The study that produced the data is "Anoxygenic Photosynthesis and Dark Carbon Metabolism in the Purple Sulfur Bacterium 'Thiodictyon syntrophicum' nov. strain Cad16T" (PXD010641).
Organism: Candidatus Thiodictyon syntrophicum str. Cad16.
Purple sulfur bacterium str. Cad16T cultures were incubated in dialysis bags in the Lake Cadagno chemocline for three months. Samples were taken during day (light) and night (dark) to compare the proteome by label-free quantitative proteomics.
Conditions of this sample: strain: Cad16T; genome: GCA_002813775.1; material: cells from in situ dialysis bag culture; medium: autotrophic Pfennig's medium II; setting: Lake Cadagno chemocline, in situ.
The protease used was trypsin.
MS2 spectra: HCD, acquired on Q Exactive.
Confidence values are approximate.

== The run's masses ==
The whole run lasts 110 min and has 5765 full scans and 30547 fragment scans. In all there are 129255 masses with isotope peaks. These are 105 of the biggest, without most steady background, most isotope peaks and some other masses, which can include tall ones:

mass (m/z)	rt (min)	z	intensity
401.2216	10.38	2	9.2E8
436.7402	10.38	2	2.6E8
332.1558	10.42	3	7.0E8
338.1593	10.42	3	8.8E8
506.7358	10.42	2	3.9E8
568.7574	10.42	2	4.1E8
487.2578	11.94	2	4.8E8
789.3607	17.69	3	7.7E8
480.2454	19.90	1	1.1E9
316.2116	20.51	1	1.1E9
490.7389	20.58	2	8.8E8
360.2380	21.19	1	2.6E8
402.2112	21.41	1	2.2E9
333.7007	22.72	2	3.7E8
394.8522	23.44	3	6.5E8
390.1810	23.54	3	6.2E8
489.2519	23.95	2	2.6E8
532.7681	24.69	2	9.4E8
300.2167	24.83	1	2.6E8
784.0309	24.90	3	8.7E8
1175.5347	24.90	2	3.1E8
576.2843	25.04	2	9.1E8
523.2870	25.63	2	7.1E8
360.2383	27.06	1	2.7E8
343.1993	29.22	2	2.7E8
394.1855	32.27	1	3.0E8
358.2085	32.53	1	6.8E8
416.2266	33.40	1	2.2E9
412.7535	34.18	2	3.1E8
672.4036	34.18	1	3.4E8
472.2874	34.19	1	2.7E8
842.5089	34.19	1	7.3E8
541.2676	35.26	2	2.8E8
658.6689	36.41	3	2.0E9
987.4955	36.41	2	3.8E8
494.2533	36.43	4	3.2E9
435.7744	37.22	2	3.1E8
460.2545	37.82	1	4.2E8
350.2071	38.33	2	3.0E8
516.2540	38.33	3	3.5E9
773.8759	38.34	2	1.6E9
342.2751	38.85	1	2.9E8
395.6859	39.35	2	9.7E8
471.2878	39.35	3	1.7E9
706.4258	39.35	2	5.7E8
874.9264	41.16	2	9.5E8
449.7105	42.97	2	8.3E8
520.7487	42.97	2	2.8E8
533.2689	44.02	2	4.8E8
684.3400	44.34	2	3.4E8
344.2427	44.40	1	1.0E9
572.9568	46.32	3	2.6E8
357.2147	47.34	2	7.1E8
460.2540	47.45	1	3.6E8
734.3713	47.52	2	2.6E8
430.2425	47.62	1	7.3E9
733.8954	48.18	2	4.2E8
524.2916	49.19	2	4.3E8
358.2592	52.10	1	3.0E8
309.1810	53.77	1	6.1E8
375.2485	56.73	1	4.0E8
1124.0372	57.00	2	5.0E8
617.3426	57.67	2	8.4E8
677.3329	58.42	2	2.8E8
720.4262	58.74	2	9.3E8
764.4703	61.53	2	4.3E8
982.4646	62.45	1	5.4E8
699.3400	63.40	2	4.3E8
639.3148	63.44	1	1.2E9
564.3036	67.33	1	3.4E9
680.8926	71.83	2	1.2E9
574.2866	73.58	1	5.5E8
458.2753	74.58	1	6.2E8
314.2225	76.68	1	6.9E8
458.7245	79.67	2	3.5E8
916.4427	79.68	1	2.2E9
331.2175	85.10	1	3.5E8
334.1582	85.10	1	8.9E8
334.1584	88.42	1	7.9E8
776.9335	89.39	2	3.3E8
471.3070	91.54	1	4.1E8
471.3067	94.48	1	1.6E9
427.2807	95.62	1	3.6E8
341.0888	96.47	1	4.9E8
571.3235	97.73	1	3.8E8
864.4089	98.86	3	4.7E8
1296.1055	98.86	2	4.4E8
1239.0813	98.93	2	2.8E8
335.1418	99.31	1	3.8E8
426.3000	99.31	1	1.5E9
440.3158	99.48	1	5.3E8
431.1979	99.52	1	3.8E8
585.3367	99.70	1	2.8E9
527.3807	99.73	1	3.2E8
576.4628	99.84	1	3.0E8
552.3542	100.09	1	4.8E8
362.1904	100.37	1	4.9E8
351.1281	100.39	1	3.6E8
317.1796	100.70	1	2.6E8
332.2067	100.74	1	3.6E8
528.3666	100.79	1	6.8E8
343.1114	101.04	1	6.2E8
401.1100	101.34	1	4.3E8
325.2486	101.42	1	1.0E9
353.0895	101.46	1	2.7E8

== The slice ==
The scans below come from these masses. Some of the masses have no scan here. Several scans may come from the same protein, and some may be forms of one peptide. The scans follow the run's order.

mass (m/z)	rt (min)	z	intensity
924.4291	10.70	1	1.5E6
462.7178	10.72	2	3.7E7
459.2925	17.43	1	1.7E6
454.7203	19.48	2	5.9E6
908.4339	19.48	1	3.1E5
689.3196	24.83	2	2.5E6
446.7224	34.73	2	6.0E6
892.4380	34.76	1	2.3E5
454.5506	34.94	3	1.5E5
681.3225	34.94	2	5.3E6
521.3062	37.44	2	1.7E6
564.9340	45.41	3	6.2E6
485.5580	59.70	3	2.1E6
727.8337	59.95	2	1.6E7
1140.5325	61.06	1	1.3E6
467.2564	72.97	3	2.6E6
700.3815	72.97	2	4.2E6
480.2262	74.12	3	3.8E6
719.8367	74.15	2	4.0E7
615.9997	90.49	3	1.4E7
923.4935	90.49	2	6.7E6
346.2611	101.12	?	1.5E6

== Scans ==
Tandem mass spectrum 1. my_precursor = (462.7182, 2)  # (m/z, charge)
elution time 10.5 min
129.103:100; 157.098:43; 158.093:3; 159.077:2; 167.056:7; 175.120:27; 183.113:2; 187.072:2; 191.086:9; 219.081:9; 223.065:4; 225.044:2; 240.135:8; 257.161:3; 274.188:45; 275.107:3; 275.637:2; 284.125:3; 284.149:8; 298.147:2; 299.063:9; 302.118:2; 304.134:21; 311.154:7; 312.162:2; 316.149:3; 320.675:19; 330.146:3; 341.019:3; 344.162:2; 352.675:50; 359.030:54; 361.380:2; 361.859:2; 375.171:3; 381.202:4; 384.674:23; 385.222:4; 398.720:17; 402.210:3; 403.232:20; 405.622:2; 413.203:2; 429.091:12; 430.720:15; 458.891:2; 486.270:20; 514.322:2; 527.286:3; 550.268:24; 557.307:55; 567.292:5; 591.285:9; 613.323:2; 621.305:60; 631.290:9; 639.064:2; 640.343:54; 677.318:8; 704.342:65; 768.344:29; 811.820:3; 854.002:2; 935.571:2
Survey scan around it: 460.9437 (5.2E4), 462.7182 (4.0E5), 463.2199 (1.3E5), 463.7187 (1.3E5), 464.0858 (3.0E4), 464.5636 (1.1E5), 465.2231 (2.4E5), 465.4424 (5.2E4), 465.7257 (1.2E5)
Fragment assignments: 175.120 = y1, 274.188 = y2, 403.232 = y3, 550.268 = y4, 275.637 = y4^2, 621.305 = y5, 311.154 = y5^2, 768.344 = y6, 384.674 = y6^2, 157.098 = b2, 304.134 = b3, 375.171 = b4, 158.093 = y1-17, 257.161 = y2-17, 385.222 = y3-18, 486.270 = y4-64, 557.307 = y5-64, 704.342 = y6-64, 352.675 = y6-64^2, 240.135 = b3-64, 129.103 = a2, 430.720 = precursor-64^2, 191.086 = internal-M[+15.9949]A-28, 219.081 = internal-M[+15.9949]A
Peptide candidates:
#1 GVM[+15.9949]AM[+15.9949]EVR, probability 0.99
Source protein: Uncharacterized protein (THSYN_18700, A0A2K8UB13, Candidatus Thiodictyon)

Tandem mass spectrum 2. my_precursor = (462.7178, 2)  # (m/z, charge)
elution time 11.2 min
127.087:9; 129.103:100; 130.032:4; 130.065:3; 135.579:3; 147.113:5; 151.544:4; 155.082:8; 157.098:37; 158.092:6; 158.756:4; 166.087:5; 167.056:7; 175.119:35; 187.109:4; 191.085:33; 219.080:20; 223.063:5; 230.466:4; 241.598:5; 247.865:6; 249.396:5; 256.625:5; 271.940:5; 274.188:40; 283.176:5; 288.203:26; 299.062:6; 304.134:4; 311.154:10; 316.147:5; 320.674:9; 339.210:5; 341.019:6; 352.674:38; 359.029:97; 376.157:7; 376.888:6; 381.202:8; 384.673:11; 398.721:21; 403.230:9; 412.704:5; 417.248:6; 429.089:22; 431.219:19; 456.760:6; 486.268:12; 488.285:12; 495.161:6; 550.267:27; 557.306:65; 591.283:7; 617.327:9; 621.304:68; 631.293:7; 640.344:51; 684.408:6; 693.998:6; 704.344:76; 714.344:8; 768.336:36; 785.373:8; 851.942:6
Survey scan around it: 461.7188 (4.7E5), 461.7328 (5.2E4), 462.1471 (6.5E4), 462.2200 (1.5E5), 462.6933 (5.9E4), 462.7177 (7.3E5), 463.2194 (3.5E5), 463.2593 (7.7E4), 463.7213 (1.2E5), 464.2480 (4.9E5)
The same precursor as scan 1. The peaks in common include scan 1's y1, y2, y3, y4, y5, y5^2, y6 and y6^2.
Fragment assignments: 175.119 = y1, 274.188 = y2, 403.230 = y3, 550.267 = y4, 621.304 = y5, 311.154 = y5^2, 768.336 = y6, 384.673 = y6^2, 157.098 = b2, 304.134 = b3, 158.092 = y1-17, 486.268 = y4-64, 557.306 = y5-64, 704.344 = y6-64, 352.674 = y6-64^2, 376.157 = y6-17^2, 129.103 = a2, 495.161 = internal-M[+15.9949]AM[+15.9949]E
Peptide candidates:
#1 GVM[+15.9949]AM[+15.9949]EVR, probability 0.99
Source protein: Uncharacterized protein (THSYN_18700, A0A2K8UB13, Candidatus Thiodictyon)

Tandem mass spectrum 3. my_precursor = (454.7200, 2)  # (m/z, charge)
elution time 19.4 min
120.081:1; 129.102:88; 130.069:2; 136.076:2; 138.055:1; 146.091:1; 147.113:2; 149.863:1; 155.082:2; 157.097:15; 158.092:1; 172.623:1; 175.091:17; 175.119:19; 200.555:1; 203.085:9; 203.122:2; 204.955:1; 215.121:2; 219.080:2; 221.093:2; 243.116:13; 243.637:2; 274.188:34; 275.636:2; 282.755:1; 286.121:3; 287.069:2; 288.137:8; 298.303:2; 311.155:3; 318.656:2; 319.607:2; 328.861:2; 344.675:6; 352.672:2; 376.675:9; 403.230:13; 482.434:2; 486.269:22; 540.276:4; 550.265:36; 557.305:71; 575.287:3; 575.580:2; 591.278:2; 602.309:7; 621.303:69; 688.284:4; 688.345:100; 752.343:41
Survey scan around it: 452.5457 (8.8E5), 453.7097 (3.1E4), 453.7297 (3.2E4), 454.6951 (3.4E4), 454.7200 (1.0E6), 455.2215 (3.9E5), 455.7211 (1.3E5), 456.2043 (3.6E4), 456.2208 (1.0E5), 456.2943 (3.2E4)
Against scan 2, this peptide measures about 16.00 Da lighter. Recurring here: scan 2's b2, y1, y2, y3, y4, y5 and y5^2. Moved by the same mass, divided by the ion's charge: scan 2's b3 to 288.137, y6 to 752.343, y6^2 to 376.675.
Fragment assignments: 175.119 = y1, 274.188 = y2, 403.230 = y3, 550.265 = y4, 275.636 = y4^2, 621.303 = y5, 311.155 = y5^2, 752.343 = y6, 376.675 = y6^2, 157.097 = b2, 288.137 = b3, 158.092 = y1-17, 486.269 = y4-64, 243.637 = y4-64^2, 557.305 = y5-64, 688.345 = y6-64, 344.675 = y6-64^2, 129.102 = a2, 175.091 = internal-MA-28, 203.085 = internal-MA, 219.080 = internal-AM[+15.9949]
Peptide candidates:
#1 GVMAM[+15.9949]EVR, probability 0.99
Source protein: Uncharacterized protein (THSYN_18700, A0A2K8UB13, Candidatus Thiodictyon)

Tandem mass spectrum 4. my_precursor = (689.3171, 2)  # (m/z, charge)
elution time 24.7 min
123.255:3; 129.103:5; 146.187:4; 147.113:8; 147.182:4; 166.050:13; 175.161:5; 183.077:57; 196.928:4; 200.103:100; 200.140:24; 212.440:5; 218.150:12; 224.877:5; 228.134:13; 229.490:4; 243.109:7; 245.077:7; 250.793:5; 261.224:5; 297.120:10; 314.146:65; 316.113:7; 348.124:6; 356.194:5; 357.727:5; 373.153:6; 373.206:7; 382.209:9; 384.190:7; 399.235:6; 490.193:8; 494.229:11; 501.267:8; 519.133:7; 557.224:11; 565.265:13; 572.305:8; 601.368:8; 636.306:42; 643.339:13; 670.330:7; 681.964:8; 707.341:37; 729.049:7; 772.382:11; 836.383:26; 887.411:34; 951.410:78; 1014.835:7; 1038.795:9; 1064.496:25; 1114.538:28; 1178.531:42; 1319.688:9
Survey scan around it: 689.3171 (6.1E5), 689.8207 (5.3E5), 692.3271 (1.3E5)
Fragment assignments: 147.113 = y1, 218.150 = y2, 494.229 = y4, 565.265 = y5, 636.306 = y6, 707.341 = y7, 836.383 = y8, 951.410 = y9, 1064.496 = y10, 1178.531 = y11, 200.103 = b2, 314.146 = b3, 129.103 = y1-18, 200.140 = y2-18, 501.267 = y5-64, 572.305 = y6-64, 643.339 = y7-64, 772.382 = y8-64, 887.411 = y9-64, 1114.538 = y11-64, 183.077 = b2-17, 297.120 = b3-17, 228.134 = internal-NL, 243.109 = internal-QN, 245.077 = internal-DE, 316.113 = internal-DEA, 348.124 = internal-AM[+15.9949]E, 356.194 = internal-QNL
Peptide candidates:
#1 AQNLDEAAAM[+15.9949]EAK, probability 0.99
Source protein: ATP synthase epsilon chain (atpC, A0A2K8UG78, Candidatus Thiodictyon)

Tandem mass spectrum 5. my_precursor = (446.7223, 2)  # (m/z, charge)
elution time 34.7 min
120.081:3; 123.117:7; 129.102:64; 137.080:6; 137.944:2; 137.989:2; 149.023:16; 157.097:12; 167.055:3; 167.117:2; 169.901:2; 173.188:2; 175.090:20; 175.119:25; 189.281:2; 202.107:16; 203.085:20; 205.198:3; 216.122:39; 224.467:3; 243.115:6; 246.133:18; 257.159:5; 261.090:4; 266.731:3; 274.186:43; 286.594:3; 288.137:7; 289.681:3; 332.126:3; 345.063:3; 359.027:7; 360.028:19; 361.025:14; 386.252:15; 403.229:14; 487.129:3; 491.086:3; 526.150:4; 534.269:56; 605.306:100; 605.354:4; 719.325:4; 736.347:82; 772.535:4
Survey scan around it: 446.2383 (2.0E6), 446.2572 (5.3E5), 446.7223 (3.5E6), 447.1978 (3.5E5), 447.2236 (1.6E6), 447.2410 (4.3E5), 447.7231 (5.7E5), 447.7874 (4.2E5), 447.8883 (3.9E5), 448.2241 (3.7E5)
Relative to scan 3, the neutral mass is about 16.00 Da lighter. Shared peaks include that scan's b2, b3, y1, y2 and y3. Shifted by that mass: scan 3's y4 to 534.269, y5 to 605.306, y6 to 736.347.
Fragment assignments: 175.119 = y1, 274.186 = y2, 403.229 = y3, 534.269 = y4, 605.306 = y5, 736.347 = y6, 157.097 = b2, 288.137 = b3, 257.159 = y2-17, 719.325 = y6-17, 129.102 = a2, 175.090 = internal-MA-28, 203.085 = internal-MA, 261.090 = internal-ME, 332.126 = internal-AME
Peptide candidates:
#1 GVMAMEVR, probability 0.99
Source protein: Uncharacterized protein (THSYN_18700, A0A2K8UB13, Candidatus Thiodictyon)

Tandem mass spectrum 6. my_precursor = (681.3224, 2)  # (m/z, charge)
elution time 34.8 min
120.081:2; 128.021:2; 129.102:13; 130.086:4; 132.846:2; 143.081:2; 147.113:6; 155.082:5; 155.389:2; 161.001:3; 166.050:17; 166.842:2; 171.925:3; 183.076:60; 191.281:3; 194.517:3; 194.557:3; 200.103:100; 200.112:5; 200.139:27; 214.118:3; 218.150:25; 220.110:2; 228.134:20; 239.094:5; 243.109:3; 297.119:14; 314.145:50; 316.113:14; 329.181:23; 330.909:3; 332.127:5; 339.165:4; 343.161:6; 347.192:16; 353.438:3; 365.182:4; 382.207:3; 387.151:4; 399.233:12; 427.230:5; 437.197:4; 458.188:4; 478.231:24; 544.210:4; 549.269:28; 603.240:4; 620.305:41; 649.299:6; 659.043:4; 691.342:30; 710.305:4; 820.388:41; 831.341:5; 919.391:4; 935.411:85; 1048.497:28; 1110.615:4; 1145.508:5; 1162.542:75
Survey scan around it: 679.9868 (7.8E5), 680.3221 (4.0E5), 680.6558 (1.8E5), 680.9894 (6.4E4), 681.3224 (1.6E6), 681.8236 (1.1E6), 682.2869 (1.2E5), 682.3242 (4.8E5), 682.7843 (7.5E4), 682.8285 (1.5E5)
Compared with scan 4, this peptide measures about 15.99 Da lighter. Shared peaks include scan 4's b2, b3, y1 and y2. Shifted by that mass: that scan's y4 to 478.231, y5 to 549.269, y6 to 620.305, y7 to 691.342, y8 to 820.388.
Fragment assignments: 147.113 = y1, 218.150 = y2, 347.192 = y3, 478.231 = y4, 549.269 = y5, 620.305 = y6, 691.342 = y7, 820.388 = y8, 935.411 = y9, 1048.497 = y10, 1162.542 = y11, 200.103 = b2, 314.145 = b3, 427.230 = b4, 129.102 = y1-18, 130.086 = y1-17, 200.139 = y2-18, 329.181 = y3-18, 1145.508 = y11-17, 183.076 = b2-17, 297.119 = b3-17, 399.233 = a4, 143.081 = internal-AA, 214.118 = internal-AAA, 228.134 = internal-NL, 243.109 = internal-QN, 316.113 = internal-DEA, 332.127 = internal-AME, 343.161 = internal-NLD, 387.151 = internal-DEAA
Peptide candidates:
#1 AQNLDEAAAMEAK, probability 0.99
Source protein: ATP synthase epsilon chain (atpC, A0A2K8UG78, Candidatus Thiodictyon)

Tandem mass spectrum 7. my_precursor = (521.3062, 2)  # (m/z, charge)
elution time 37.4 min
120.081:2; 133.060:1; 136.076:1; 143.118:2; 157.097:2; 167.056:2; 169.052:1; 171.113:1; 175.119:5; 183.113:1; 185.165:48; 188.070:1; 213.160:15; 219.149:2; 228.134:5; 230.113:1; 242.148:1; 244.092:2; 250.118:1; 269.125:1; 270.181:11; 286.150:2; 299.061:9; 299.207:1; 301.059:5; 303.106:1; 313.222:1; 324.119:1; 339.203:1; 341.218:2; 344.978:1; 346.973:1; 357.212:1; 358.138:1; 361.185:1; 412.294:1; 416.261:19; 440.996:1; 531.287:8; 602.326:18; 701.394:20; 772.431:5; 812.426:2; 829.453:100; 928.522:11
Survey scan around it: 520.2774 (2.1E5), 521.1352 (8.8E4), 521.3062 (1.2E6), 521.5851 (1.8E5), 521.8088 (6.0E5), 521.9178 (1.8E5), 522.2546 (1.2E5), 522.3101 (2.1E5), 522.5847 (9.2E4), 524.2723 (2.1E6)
Fragment assignments: 175.119 = y1, 416.261 = y3, 531.287 = y4, 602.326 = y5, 701.394 = y6, 772.431 = y7, 829.453 = y8, 928.522 = y9, 213.160 = b2, 270.181 = b3, 341.218 = b4, 286.150 = y2-17, 812.426 = y8-17, 185.165 = a2, 313.222 = a4, 143.118 = internal-AV-28, 157.097 = internal-VG, 171.113 = internal-AV, 228.134 = internal-VGA, 242.148 = internal-IQ
Peptide candidates:
#1 IVGAVADIQR, probability 0.99
Source protein: Uncharacterized protein (THSYN_18700, A0A2K8UB13, Candidatus Thiodictyon)

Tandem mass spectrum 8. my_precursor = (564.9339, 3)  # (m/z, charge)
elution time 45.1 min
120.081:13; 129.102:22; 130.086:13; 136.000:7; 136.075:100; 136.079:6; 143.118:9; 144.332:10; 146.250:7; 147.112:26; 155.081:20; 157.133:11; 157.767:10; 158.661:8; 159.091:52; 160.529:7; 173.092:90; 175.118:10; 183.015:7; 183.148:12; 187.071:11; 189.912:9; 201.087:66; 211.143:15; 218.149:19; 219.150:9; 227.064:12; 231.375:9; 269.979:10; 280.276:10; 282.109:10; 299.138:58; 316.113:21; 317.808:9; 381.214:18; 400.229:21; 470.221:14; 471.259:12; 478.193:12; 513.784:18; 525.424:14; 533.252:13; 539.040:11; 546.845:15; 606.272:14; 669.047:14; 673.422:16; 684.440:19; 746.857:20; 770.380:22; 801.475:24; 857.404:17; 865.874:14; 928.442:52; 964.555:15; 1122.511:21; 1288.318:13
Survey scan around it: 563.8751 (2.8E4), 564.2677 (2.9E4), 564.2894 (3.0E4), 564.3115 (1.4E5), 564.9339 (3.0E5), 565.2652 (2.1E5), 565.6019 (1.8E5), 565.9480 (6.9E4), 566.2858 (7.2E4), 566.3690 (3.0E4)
Fragment assignments: 147.112 = y1, 218.149 = y2, 381.214 = y3, 857.404 = y7, 928.442 = y8, 533.252 = y9^2, 1122.511 = y10, 746.857 = y14^2, 201.087 = b2, 316.113 = b3, 129.102 = y1-18, 130.086 = y1-17, 173.092 = a2, 187.071 = internal-DA, 120.081 = imm(F), 136.075 = imm(Y)
Peptide candidates:
#1 AEDALAGHAAEFEYAK, probability 0.99
Source protein: ATP synthase epsilon chain (atpC, A0A2K8UG78, Candidatus Thiodictyon)

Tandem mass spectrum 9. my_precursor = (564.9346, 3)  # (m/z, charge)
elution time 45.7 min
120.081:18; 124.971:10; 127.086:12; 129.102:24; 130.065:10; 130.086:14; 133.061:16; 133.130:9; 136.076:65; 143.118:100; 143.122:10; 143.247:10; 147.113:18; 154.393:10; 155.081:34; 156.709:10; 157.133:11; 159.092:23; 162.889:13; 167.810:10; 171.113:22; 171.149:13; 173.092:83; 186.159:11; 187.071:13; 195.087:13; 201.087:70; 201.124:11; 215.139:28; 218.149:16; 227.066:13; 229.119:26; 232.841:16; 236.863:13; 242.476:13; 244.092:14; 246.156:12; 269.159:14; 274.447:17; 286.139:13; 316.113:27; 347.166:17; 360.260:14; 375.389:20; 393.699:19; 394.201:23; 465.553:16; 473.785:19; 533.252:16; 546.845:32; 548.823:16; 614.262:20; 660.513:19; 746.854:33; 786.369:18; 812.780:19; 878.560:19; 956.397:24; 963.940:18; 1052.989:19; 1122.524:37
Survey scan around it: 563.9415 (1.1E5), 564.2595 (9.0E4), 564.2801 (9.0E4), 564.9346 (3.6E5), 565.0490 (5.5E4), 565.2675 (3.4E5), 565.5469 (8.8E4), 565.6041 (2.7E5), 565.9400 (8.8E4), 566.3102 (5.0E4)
The same precursor as scan 8. Shared peaks include that scan's b2, b3, y1, y2, y9^2, y10 and y14^2.
Fragment assignments: 147.113 = y1, 218.149 = y2, 786.369 = y6, 533.252 = y9^2, 1122.524 = y10, 746.854 = y14^2, 201.087 = b2, 316.113 = b3, 129.102 = y1-18, 130.086 = y1-17, 201.124 = y2-17, 173.092 = a2, 120.081 = imm(F), 136.076 = imm(Y)
Peptide candidates:
#1 AEDALAGHAAEFEYAK, probability 0.90
Source protein: ATP synthase epsilon chain (atpC, A0A2K8UG78, Candidatus Thiodictyon)

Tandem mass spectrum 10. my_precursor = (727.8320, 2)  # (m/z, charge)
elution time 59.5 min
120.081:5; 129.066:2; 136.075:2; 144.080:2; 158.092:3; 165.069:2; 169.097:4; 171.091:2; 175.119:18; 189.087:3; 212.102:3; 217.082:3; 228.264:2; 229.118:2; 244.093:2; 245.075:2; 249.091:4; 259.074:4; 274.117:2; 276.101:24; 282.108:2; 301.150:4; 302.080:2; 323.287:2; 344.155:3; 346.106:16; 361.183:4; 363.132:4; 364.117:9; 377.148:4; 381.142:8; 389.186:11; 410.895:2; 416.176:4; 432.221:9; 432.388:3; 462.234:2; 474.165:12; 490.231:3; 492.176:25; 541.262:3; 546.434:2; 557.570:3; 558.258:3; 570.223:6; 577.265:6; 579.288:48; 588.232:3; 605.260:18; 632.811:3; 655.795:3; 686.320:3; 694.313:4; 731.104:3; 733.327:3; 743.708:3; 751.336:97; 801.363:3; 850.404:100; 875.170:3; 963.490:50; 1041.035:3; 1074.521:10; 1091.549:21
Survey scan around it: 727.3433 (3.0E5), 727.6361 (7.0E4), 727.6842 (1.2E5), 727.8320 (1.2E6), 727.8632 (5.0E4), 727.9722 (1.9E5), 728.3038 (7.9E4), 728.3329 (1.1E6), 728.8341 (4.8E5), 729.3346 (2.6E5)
Fragment assignments: 175.119 = y1, 361.183 = y3, 432.221 = y4, 579.288 = y5, 694.313 = y6, 751.336 = y7, 850.404 = y8, 963.490 = y9, 1091.549 = y10, 217.082 = b2, 364.117 = b3, 492.176 = b4, 605.260 = b5, 158.092 = y1-17, 344.155 = y3-17, 733.327 = y7-18, 1074.521 = y10-17, 346.106 = b3-18, 474.165 = b4-18, 541.262 = b5-64, 588.232 = b5-17, 686.320 = b6-18, 189.087 = a2, 577.265 = a5, 129.066 = internal-AG, 249.091 = internal-TM[+15.9949], 276.101 = internal-M[+15.9949]Q, 377.148 = internal-TM[+15.9949]Q, 389.186 = internal-M[+15.9949]QL, 490.231 = internal-TM[+15.9949]QL, 120.081 = imm(F)
Peptide candidates:
#1 DTM[+15.9949]QLVGDFAGER, probability 0.99
Source protein: Uncharacterized protein (THSYN_18700, A0A2K8UB13, Candidatus Thiodictyon)

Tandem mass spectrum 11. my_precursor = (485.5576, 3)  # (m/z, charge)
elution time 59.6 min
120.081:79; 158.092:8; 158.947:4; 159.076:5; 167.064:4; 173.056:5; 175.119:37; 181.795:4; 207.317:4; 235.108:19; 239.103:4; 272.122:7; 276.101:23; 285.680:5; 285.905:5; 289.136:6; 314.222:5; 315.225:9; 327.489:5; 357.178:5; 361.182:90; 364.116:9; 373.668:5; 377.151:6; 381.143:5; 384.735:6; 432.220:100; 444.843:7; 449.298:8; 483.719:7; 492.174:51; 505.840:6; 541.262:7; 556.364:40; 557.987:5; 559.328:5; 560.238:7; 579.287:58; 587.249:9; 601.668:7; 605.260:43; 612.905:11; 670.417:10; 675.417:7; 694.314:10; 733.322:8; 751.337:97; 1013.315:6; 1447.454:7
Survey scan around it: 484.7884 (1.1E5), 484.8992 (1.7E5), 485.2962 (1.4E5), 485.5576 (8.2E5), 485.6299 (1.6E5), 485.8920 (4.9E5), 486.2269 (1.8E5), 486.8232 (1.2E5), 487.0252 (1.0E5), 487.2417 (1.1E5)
Same neutral mass as scan 10, at another charge and at about the same time. Recurring here: that scan's b4, b5, y1, y3, y4, y5, y6 and y7.
Fragment assignments: 175.119 = y1, 361.182 = y3, 432.220 = y4, 579.287 = y5, 694.314 = y6, 751.337 = y7, 364.116 = b3, 492.174 = b4, 605.260 = b5, 158.092 = y1-17, 733.322 = y7-18, 541.262 = b5-64, 587.249 = b5-18, 173.056 = internal-GD, 272.122 = internal-VGD, 276.101 = internal-M[+15.9949]Q, 377.151 = internal-TM[+15.9949]Q, 120.081 = imm(F)
Peptide candidates:
#1 DTM[+15.9949]QLVGDFAGER, probability 0.99
Source protein: Uncharacterized protein (THSYN_18700, A0A2K8UB13, Candidatus Thiodictyon)

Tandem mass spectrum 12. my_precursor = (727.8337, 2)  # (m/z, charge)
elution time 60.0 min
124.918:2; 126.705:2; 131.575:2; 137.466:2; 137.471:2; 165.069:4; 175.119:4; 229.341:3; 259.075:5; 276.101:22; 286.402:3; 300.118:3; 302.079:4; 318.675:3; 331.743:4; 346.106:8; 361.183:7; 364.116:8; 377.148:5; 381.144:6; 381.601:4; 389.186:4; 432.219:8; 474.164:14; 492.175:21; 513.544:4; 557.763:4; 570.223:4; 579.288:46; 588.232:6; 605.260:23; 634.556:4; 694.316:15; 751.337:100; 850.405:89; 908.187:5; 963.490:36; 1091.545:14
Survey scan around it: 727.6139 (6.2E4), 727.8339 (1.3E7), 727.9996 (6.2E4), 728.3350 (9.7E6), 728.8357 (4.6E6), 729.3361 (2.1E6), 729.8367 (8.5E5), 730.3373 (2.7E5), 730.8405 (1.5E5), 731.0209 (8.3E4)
The same neutral mass as scan 11, at another charge and at about the same time. Recurring here: that scan's b4, b5, y1, y3, y4, y5, y6 and y7.
Fragment assignments: 175.119 = y1, 361.183 = y3, 432.219 = y4, 579.288 = y5, 694.316 = y6, 751.337 = y7, 850.405 = y8, 963.490 = y9, 1091.545 = y10, 364.116 = b3, 492.175 = b4, 605.260 = b5, 300.118 = b3-64, 346.106 = b3-18, 474.164 = b4-18, 588.232 = b5-17, 276.101 = internal-M[+15.9949]Q, 377.148 = internal-TM[+15.9949]Q, 389.186 = internal-M[+15.9949]QL
Peptide candidates:
#1 DTM[+15.9949]QLVGDFAGER, probability 0.99
Source protein: Uncharacterized protein (THSYN_18700, A0A2K8UB13, Candidatus Thiodictyon)

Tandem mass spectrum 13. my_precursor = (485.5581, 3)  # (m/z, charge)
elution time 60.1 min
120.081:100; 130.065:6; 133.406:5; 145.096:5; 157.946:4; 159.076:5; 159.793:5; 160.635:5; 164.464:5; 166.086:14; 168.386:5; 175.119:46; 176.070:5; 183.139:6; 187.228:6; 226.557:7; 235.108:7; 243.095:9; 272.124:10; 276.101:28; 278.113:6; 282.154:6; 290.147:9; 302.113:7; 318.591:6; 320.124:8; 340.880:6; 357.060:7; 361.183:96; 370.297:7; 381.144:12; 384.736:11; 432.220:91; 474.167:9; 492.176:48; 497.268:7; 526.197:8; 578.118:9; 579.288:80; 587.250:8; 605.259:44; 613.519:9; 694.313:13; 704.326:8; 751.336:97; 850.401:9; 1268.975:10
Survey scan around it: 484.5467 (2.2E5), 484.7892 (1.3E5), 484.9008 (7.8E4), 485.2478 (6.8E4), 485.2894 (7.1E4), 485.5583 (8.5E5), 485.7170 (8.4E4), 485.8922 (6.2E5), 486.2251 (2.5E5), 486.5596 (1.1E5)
The same neutral mass as scan 12, at another charge and at about the same time. Shared peaks include scan 12's b5, y1, y3, y4, y5, y6, y7 and y8.
Fragment assignments: 175.119 = y1, 361.183 = y3, 432.220 = y4, 579.288 = y5, 290.147 = y5^2, 694.313 = y6, 751.336 = y7, 850.401 = y8, 492.176 = b4, 605.259 = b5, 704.326 = b6, 474.167 = b4-18, 587.250 = b5-18, 272.124 = internal-VGD, 276.101 = internal-M[+15.9949]Q, 320.124 = internal-GDF, 120.081 = imm(F)
Peptide candidates:
#1 DTM[+15.9949]QLVGDFAGER, probability 0.99
Source protein: Uncharacterized protein (THSYN_18700, A0A2K8UB13, Candidatus Thiodictyon)

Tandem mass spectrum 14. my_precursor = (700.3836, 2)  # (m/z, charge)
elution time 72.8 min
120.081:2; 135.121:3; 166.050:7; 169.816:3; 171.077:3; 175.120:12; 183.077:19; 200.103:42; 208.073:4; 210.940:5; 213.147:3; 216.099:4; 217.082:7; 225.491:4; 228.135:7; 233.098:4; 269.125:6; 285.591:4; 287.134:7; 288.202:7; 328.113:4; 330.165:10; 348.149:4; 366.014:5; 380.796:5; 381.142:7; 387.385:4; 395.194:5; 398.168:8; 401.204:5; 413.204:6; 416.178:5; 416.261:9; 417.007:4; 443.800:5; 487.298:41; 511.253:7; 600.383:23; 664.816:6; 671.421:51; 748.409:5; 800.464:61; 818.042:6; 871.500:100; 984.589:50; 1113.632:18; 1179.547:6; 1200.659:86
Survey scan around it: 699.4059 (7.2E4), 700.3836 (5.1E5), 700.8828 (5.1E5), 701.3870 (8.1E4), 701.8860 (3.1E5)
Fragment assignments: 175.120 = y1, 288.202 = y2, 416.261 = y3, 487.298 = y4, 600.383 = y5, 671.421 = y6, 800.464 = y7, 871.500 = y8, 984.589 = y9, 1113.632 = y10, 1200.659 = y11, 200.103 = b2, 287.134 = b3, 416.178 = b4, 183.077 = b2-17, 269.125 = b3-18, 398.168 = b4-18, 511.253 = b5-18, 216.099 = internal-QS, 217.082 = internal-SE, 330.165 = internal-SEL, 401.204 = internal-SELA
Peptide candidates:
#1 AQSELAEAIAQLR, probability 0.99
Source protein: ATP synthase epsilon chain (atpC, A0A2K8UG78, Candidatus Thiodictyon)

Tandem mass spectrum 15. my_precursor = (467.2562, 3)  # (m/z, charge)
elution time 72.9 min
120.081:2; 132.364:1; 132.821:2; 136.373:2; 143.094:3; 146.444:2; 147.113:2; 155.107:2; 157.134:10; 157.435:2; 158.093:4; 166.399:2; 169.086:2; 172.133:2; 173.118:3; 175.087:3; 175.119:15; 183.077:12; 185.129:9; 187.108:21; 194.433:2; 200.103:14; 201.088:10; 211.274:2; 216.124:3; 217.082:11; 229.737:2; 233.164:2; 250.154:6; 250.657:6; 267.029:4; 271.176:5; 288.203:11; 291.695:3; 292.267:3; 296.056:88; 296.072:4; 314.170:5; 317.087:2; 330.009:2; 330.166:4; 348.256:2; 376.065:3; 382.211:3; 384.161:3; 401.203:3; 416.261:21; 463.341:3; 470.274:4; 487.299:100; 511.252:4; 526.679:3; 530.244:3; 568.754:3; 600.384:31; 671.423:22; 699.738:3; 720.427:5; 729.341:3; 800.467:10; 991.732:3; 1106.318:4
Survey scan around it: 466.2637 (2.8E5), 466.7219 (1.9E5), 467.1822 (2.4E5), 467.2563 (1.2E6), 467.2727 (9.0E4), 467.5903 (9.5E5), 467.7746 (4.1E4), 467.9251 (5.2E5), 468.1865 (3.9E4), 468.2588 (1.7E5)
The same neutral mass as scan 14, in a different charge state and at about the same time. Shared peaks include that scan's b2, y1, y2, y3, y4, y5, y6 and y7.
Fragment assignments: 175.119 = y1, 288.203 = y2, 416.261 = y3, 487.299 = y4, 600.384 = y5, 671.423 = y6, 800.467 = y7, 200.103 = b2, 729.341 = b7, 158.093 = y1-17, 271.176 = y2-17, 470.274 = y4-17, 183.077 = b2-17, 511.252 = b5-18, 157.134 = internal-LA-28, 185.129 = internal-LA, 201.088 = internal-AE, 217.082 = internal-SE, 314.170 = internal-ELA, 330.166 = internal-SEL, 401.203 = internal-SELA
Peptide candidates:
#1 AQSELAEAIAQLR, probability 0.99
Source protein: ATP synthase epsilon chain (atpC, A0A2K8UG78, Candidatus Thiodictyon)

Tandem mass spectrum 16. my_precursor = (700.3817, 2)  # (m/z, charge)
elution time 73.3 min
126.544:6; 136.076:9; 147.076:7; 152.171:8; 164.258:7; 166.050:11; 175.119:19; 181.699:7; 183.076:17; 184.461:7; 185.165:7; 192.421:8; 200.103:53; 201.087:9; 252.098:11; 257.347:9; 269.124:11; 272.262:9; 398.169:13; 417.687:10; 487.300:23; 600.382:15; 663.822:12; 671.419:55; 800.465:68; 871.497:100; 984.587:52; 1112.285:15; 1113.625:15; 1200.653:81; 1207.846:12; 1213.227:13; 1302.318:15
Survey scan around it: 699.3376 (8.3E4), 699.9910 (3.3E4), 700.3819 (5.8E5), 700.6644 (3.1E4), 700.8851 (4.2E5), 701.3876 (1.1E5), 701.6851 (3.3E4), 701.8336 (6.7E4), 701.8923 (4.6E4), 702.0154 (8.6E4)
Same neutral mass as scan 15, at another charge and at about the same time. Recurring here: that scan's b2, y1, y4, y5, y6 and y7.
Fragment assignments: 175.119 = y1, 487.300 = y4, 600.382 = y5, 671.419 = y6, 800.465 = y7, 871.497 = y8, 984.587 = y9, 1113.625 = y10, 1200.653 = y11, 200.103 = b2, 183.076 = b2-17, 269.124 = b3-18, 398.169 = b4-18, 201.087 = internal-AE
Peptide candidates:
#1 AQSELAEAIAQLR, probability 0.99
Source protein: ATP synthase epsilon chain (atpC, A0A2K8UG78, Candidatus Thiodictyon)

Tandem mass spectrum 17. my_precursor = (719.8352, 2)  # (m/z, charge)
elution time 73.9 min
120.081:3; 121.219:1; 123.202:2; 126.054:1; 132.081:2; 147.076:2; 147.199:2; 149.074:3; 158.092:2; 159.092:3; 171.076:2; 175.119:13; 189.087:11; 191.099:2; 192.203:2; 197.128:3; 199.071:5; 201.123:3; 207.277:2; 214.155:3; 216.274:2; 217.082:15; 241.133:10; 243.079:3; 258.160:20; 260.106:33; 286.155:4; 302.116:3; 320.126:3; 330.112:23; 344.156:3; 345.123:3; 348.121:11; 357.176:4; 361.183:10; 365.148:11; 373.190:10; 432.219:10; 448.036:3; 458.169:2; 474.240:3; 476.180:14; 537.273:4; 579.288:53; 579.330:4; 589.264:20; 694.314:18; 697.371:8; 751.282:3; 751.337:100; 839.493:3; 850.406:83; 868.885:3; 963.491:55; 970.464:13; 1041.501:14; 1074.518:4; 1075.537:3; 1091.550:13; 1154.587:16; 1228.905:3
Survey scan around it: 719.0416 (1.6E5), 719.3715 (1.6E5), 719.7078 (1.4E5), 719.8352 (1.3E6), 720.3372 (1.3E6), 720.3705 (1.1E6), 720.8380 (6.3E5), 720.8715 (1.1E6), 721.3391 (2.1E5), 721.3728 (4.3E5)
Compared with scan 10, the neutral mass is about 15.99 Da lighter. Recurring here: scan 10's y3, y4, y5, y6, y7, y8, y9 and y10. Shifted by that mass: scan 10's b3 to 348.121, b4 to 476.180, b5 to 589.264.
Fragment assignments: 175.119 = y1, 361.183 = y3, 432.219 = y4, 579.288 = y5, 694.314 = y6, 751.337 = y7, 850.406 = y8, 963.491 = y9, 1091.550 = y10, 217.082 = b2, 348.121 = b3, 476.180 = b4, 589.264 = b5, 158.092 = y1-17, 286.155 = y2-18, 344.156 = y3-17, 1074.518 = y10-17, 537.273 = y10-18^2, 199.071 = b2-18, 330.112 = b3-18, 458.169 = b4-18, 189.087 = a2, 320.126 = a3, 260.106 = internal-MQ, 373.190 = internal-MQL, 474.240 = internal-TMQL, 120.081 = imm(F)
Peptide candidates:
#1 DTMQLVGDFAGER, probability 0.99
Source protein: Uncharacterized protein (THSYN_18700, A0A2K8UB13, Candidatus Thiodictyon)

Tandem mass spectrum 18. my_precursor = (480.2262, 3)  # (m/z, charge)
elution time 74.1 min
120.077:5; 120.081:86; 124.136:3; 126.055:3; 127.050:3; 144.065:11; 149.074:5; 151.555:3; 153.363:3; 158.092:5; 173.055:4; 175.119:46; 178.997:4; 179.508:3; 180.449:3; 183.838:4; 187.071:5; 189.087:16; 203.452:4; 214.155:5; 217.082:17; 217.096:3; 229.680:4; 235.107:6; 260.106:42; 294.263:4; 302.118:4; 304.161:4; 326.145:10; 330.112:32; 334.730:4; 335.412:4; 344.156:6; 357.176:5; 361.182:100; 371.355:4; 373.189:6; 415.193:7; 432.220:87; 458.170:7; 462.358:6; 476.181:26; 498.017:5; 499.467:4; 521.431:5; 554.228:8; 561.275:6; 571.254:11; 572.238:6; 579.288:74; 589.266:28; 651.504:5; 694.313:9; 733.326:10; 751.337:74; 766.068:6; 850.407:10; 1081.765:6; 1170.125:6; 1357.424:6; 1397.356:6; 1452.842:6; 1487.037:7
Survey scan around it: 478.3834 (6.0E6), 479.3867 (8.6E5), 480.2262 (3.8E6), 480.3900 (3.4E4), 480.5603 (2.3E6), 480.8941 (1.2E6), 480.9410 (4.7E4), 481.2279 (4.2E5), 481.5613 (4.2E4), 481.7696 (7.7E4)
Same neutral mass as scan 17, at another charge and at about the same time. The peaks in common include scan 17's b5, y1, y3, y4, y5, y6, y7 and y8.
Fragment assignments: 175.119 = y1, 304.161 = y2, 361.182 = y3, 432.220 = y4, 579.288 = y5, 694.313 = y6, 751.337 = y7, 850.407 = y8, 217.082 = b2, 476.181 = b4, 589.266 = b5, 158.092 = y1-17, 344.156 = y3-17, 415.193 = y4-17, 561.275 = y5-18, 733.326 = y7-18, 330.112 = b3-18, 458.170 = b4-18, 571.254 = b5-18, 572.238 = b5-17, 189.087 = a2, 173.055 = internal-GD, 187.071 = internal-GE, 260.106 = internal-MQ, 373.189 = internal-MQL, 120.081 = imm(F)
Peptide candidates:
#1 DTMQLVGDFAGER, probability 0.99
Source protein: Uncharacterized protein (THSYN_18700, A0A2K8UB13, Candidatus Thiodictyon)

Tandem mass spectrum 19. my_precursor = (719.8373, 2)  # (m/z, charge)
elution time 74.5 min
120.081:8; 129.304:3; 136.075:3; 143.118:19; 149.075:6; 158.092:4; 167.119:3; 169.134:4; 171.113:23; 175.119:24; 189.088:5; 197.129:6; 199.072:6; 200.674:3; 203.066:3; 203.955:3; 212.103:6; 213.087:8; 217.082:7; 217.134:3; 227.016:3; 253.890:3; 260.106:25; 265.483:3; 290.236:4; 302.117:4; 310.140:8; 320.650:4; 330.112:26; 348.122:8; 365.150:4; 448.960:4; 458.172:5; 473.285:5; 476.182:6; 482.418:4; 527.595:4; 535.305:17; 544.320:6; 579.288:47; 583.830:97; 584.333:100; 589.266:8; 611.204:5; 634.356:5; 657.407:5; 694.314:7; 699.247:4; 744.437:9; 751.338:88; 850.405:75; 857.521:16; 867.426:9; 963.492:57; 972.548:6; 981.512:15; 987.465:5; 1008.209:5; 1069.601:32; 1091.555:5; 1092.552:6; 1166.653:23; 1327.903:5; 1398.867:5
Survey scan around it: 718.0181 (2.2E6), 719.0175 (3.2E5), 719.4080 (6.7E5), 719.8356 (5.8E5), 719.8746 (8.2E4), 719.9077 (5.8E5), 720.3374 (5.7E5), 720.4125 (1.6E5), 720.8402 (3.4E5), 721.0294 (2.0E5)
The same neutral mass as scan 18, at another charge and at about the same time. Shared peaks include that scan's b2, b4, b5, y1, y5, y6, y7 and y8.
Fragment assignments: 175.119 = y1, 579.288 = y5, 694.314 = y6, 751.338 = y7, 850.405 = y8, 963.492 = y9, 1091.555 = y10, 217.082 = b2, 348.122 = b3, 476.182 = b4, 589.266 = b5, 158.092 = y1-17, 199.072 = b2-18, 330.112 = b3-18, 458.172 = b4-18, 189.088 = a2, 260.106 = internal-MQ, 120.081 = imm(F), 1092.552 = y10+i
Peptide candidates:
#1 DTMQLVGDFAGER, probability 0.99
Source protein: Uncharacterized protein (THSYN_18700, A0A2K8UB13, Candidatus Thiodictyon)
Likely also present: GITPPDISLAGGLAR, charge 2, m/z 719.41; its peaks: 171.113 = b2, 473.285 = y5, 544.320 = y6, 657.407 = y7, 744.437 = y8, 857.521 = y9, 972.548 = y10, 1069.601 = y11, 1166.653 = y12

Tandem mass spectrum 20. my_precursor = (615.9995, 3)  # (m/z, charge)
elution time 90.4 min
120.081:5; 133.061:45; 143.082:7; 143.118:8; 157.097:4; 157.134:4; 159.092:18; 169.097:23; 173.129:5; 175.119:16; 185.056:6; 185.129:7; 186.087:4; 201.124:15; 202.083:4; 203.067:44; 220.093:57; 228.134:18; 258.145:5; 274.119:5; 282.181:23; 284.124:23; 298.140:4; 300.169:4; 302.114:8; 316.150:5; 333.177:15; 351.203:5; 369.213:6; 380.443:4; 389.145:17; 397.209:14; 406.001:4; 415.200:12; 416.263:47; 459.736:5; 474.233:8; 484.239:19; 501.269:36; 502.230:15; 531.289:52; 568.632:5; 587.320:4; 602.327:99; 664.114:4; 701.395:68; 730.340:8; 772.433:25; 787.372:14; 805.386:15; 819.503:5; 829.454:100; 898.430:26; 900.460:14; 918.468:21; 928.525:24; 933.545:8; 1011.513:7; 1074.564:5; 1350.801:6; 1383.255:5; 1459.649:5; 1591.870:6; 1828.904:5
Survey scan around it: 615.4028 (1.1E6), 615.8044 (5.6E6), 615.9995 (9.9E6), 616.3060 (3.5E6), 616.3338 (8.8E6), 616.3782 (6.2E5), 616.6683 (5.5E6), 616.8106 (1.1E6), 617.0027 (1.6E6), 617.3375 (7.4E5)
Relative to scan 7, this peptide measures about 804.38 Da heavier. Recurring here: scan 7's y1, y3, y4, y5, y6, y7, y8 and y9. Shifted by that mass: scan 7's b3 to 1074.564 (b12 here).
Fragment assignments: 175.119 = y1, 416.263 = y3, 531.289 = y4, 602.327 = y5, 701.395 = y6, 351.203 = y6^2, 772.433 = y7, 829.454 = y8, 928.525 = y9, 143.082 = b2, 805.386 = b9, 918.468 = b10, 1074.564 = b12, 787.372 = b9-18, 900.460 = b10-18, 157.097 = internal-VG, 186.087 = internal-GQ, 228.134 = internal-VGA, 258.145 = internal-SGI, 120.081 = imm(F)
Peptide candidates:
#1 AAGQSFVSGIVGAVADIQR, probability 0.99
Source protein: Uncharacterized protein (THSYN_18700, A0A2K8UB13, Candidatus Thiodictyon)

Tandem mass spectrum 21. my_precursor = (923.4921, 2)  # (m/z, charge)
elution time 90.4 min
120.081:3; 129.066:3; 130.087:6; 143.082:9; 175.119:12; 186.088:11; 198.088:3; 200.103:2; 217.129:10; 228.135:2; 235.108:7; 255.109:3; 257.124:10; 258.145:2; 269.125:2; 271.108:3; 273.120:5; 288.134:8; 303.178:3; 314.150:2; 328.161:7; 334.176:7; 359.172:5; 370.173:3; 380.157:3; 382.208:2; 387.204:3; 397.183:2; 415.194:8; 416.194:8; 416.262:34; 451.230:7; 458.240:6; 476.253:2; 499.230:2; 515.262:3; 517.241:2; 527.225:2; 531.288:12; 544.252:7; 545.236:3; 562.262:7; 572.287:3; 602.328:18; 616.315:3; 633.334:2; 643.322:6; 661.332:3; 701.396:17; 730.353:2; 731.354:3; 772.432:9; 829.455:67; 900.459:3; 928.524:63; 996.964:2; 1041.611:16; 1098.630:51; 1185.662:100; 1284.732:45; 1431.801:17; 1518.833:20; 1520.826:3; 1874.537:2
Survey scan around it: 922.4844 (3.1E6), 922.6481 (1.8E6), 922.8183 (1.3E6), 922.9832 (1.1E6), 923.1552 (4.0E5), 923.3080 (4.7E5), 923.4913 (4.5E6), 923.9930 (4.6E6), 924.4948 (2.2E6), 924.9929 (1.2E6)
The same neutral mass as scan 20, at another charge and at about the same time. Recurring here: scan 20's y1, y3, y4, y5, y6, y7, y8 and y9.
Fragment assignments: 175.119 = y1, 303.178 = y2, 416.262 = y3, 531.288 = y4, 602.328 = y5, 701.396 = y6, 772.432 = y7, 829.455 = y8, 928.524 = y9, 1041.611 = y10, 1098.630 = y11, 1185.662 = y12, 1284.732 = y13, 1431.801 = y14, 1518.833 = y15, 143.082 = b2, 200.103 = b3, 328.161 = b4, 415.194 = b5, 562.262 = b6, 661.332 = b7, 397.183 = b5-18, 544.252 = b6-18, 545.236 = b6-17, 643.322 = b7-18, 730.353 = b8-18, 900.459 = b10-18, 633.334 = a7, 129.066 = internal-AG, 186.088 = internal-GQ, 228.135 = internal-VGA, 235.108 = internal-SF, 255.109 = internal-GQS-18, 257.124 = internal-AGQ, 258.145 = internal-SGI, 273.120 = internal-GQS, 334.176 = internal-SFV, 120.081 = imm(F)
Peptide candidates:
#1 AAGQSFVSGIVGAVADIQR, probability 0.99
Source protein: Uncharacterized protein (THSYN_18700, A0A2K8UB13, Candidatus Thiodictyon)

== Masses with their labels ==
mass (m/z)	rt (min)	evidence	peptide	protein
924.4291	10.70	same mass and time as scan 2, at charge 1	GVM[+15.9949]AM[+15.9949]EVR	Uncharacterized protein (A0A2K8UB13)
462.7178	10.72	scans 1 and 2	GVM[+15.9949]AM[+15.9949]EVR	Uncharacterized protein (A0A2K8UB13)
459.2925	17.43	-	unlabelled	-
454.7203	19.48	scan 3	GVMAM[+15.9949]EVR	Uncharacterized protein (A0A2K8UB13)
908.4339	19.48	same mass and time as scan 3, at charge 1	GVMAM[+15.9949]EVR	Uncharacterized protein (A0A2K8UB13)
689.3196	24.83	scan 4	AQNLDEAAAM[+15.9949]EAK	atpC
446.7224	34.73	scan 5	GVMAMEVR	Uncharacterized protein (A0A2K8UB13)
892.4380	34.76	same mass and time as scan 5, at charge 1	GVMAMEVR	Uncharacterized protein (A0A2K8UB13)
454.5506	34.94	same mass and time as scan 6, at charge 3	AQNLDEAAAMEAK	atpC
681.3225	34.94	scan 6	AQNLDEAAAMEAK	atpC
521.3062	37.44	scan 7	IVGAVADIQR	Uncharacterized protein (A0A2K8UB13)
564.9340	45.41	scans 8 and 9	AEDALAGHAAEFEYAK	atpC
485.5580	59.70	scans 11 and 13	DTM[+15.9949]QLVGDFAGER	Uncharacterized protein (A0A2K8UB13)
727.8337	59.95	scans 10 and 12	DTM[+15.9949]QLVGDFAGER	Uncharacterized protein (A0A2K8UB13)
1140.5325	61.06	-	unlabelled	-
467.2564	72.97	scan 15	AQSELAEAIAQLR	atpC
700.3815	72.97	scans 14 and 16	AQSELAEAIAQLR	atpC
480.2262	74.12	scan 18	DTMQLVGDFAGER	Uncharacterized protein (A0A2K8UB13)
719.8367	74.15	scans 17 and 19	DTMQLVGDFAGER	Uncharacterized protein (A0A2K8UB13)
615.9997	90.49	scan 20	AAGQSFVSGIVGAVADIQR	Uncharacterized protein (A0A2K8UB13)
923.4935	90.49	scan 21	AAGQSFVSGIVGAVADIQR	Uncharacterized protein (A0A2K8UB13)
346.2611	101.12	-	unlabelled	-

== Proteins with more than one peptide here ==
- Scans 1, 2, 3, 5, 7, 10, 11, 12, 13, 17, 18, 19, 20 and 21: 4 peptides of Uncharacterized protein (THSYN_18700, A0A2K8UB13, Candidatus Thiodictyon). These scans cover residues 133-172 of its 256 residues.
- Scans 4, 6, 8, 9, 14, 15 and 16: 3 peptides of ATP synthase epsilon chain (atpC, A0A2K8UG78, Candidatus Thiodictyon). These scans cover residues 87-99 and 102-130 of its 141 residues.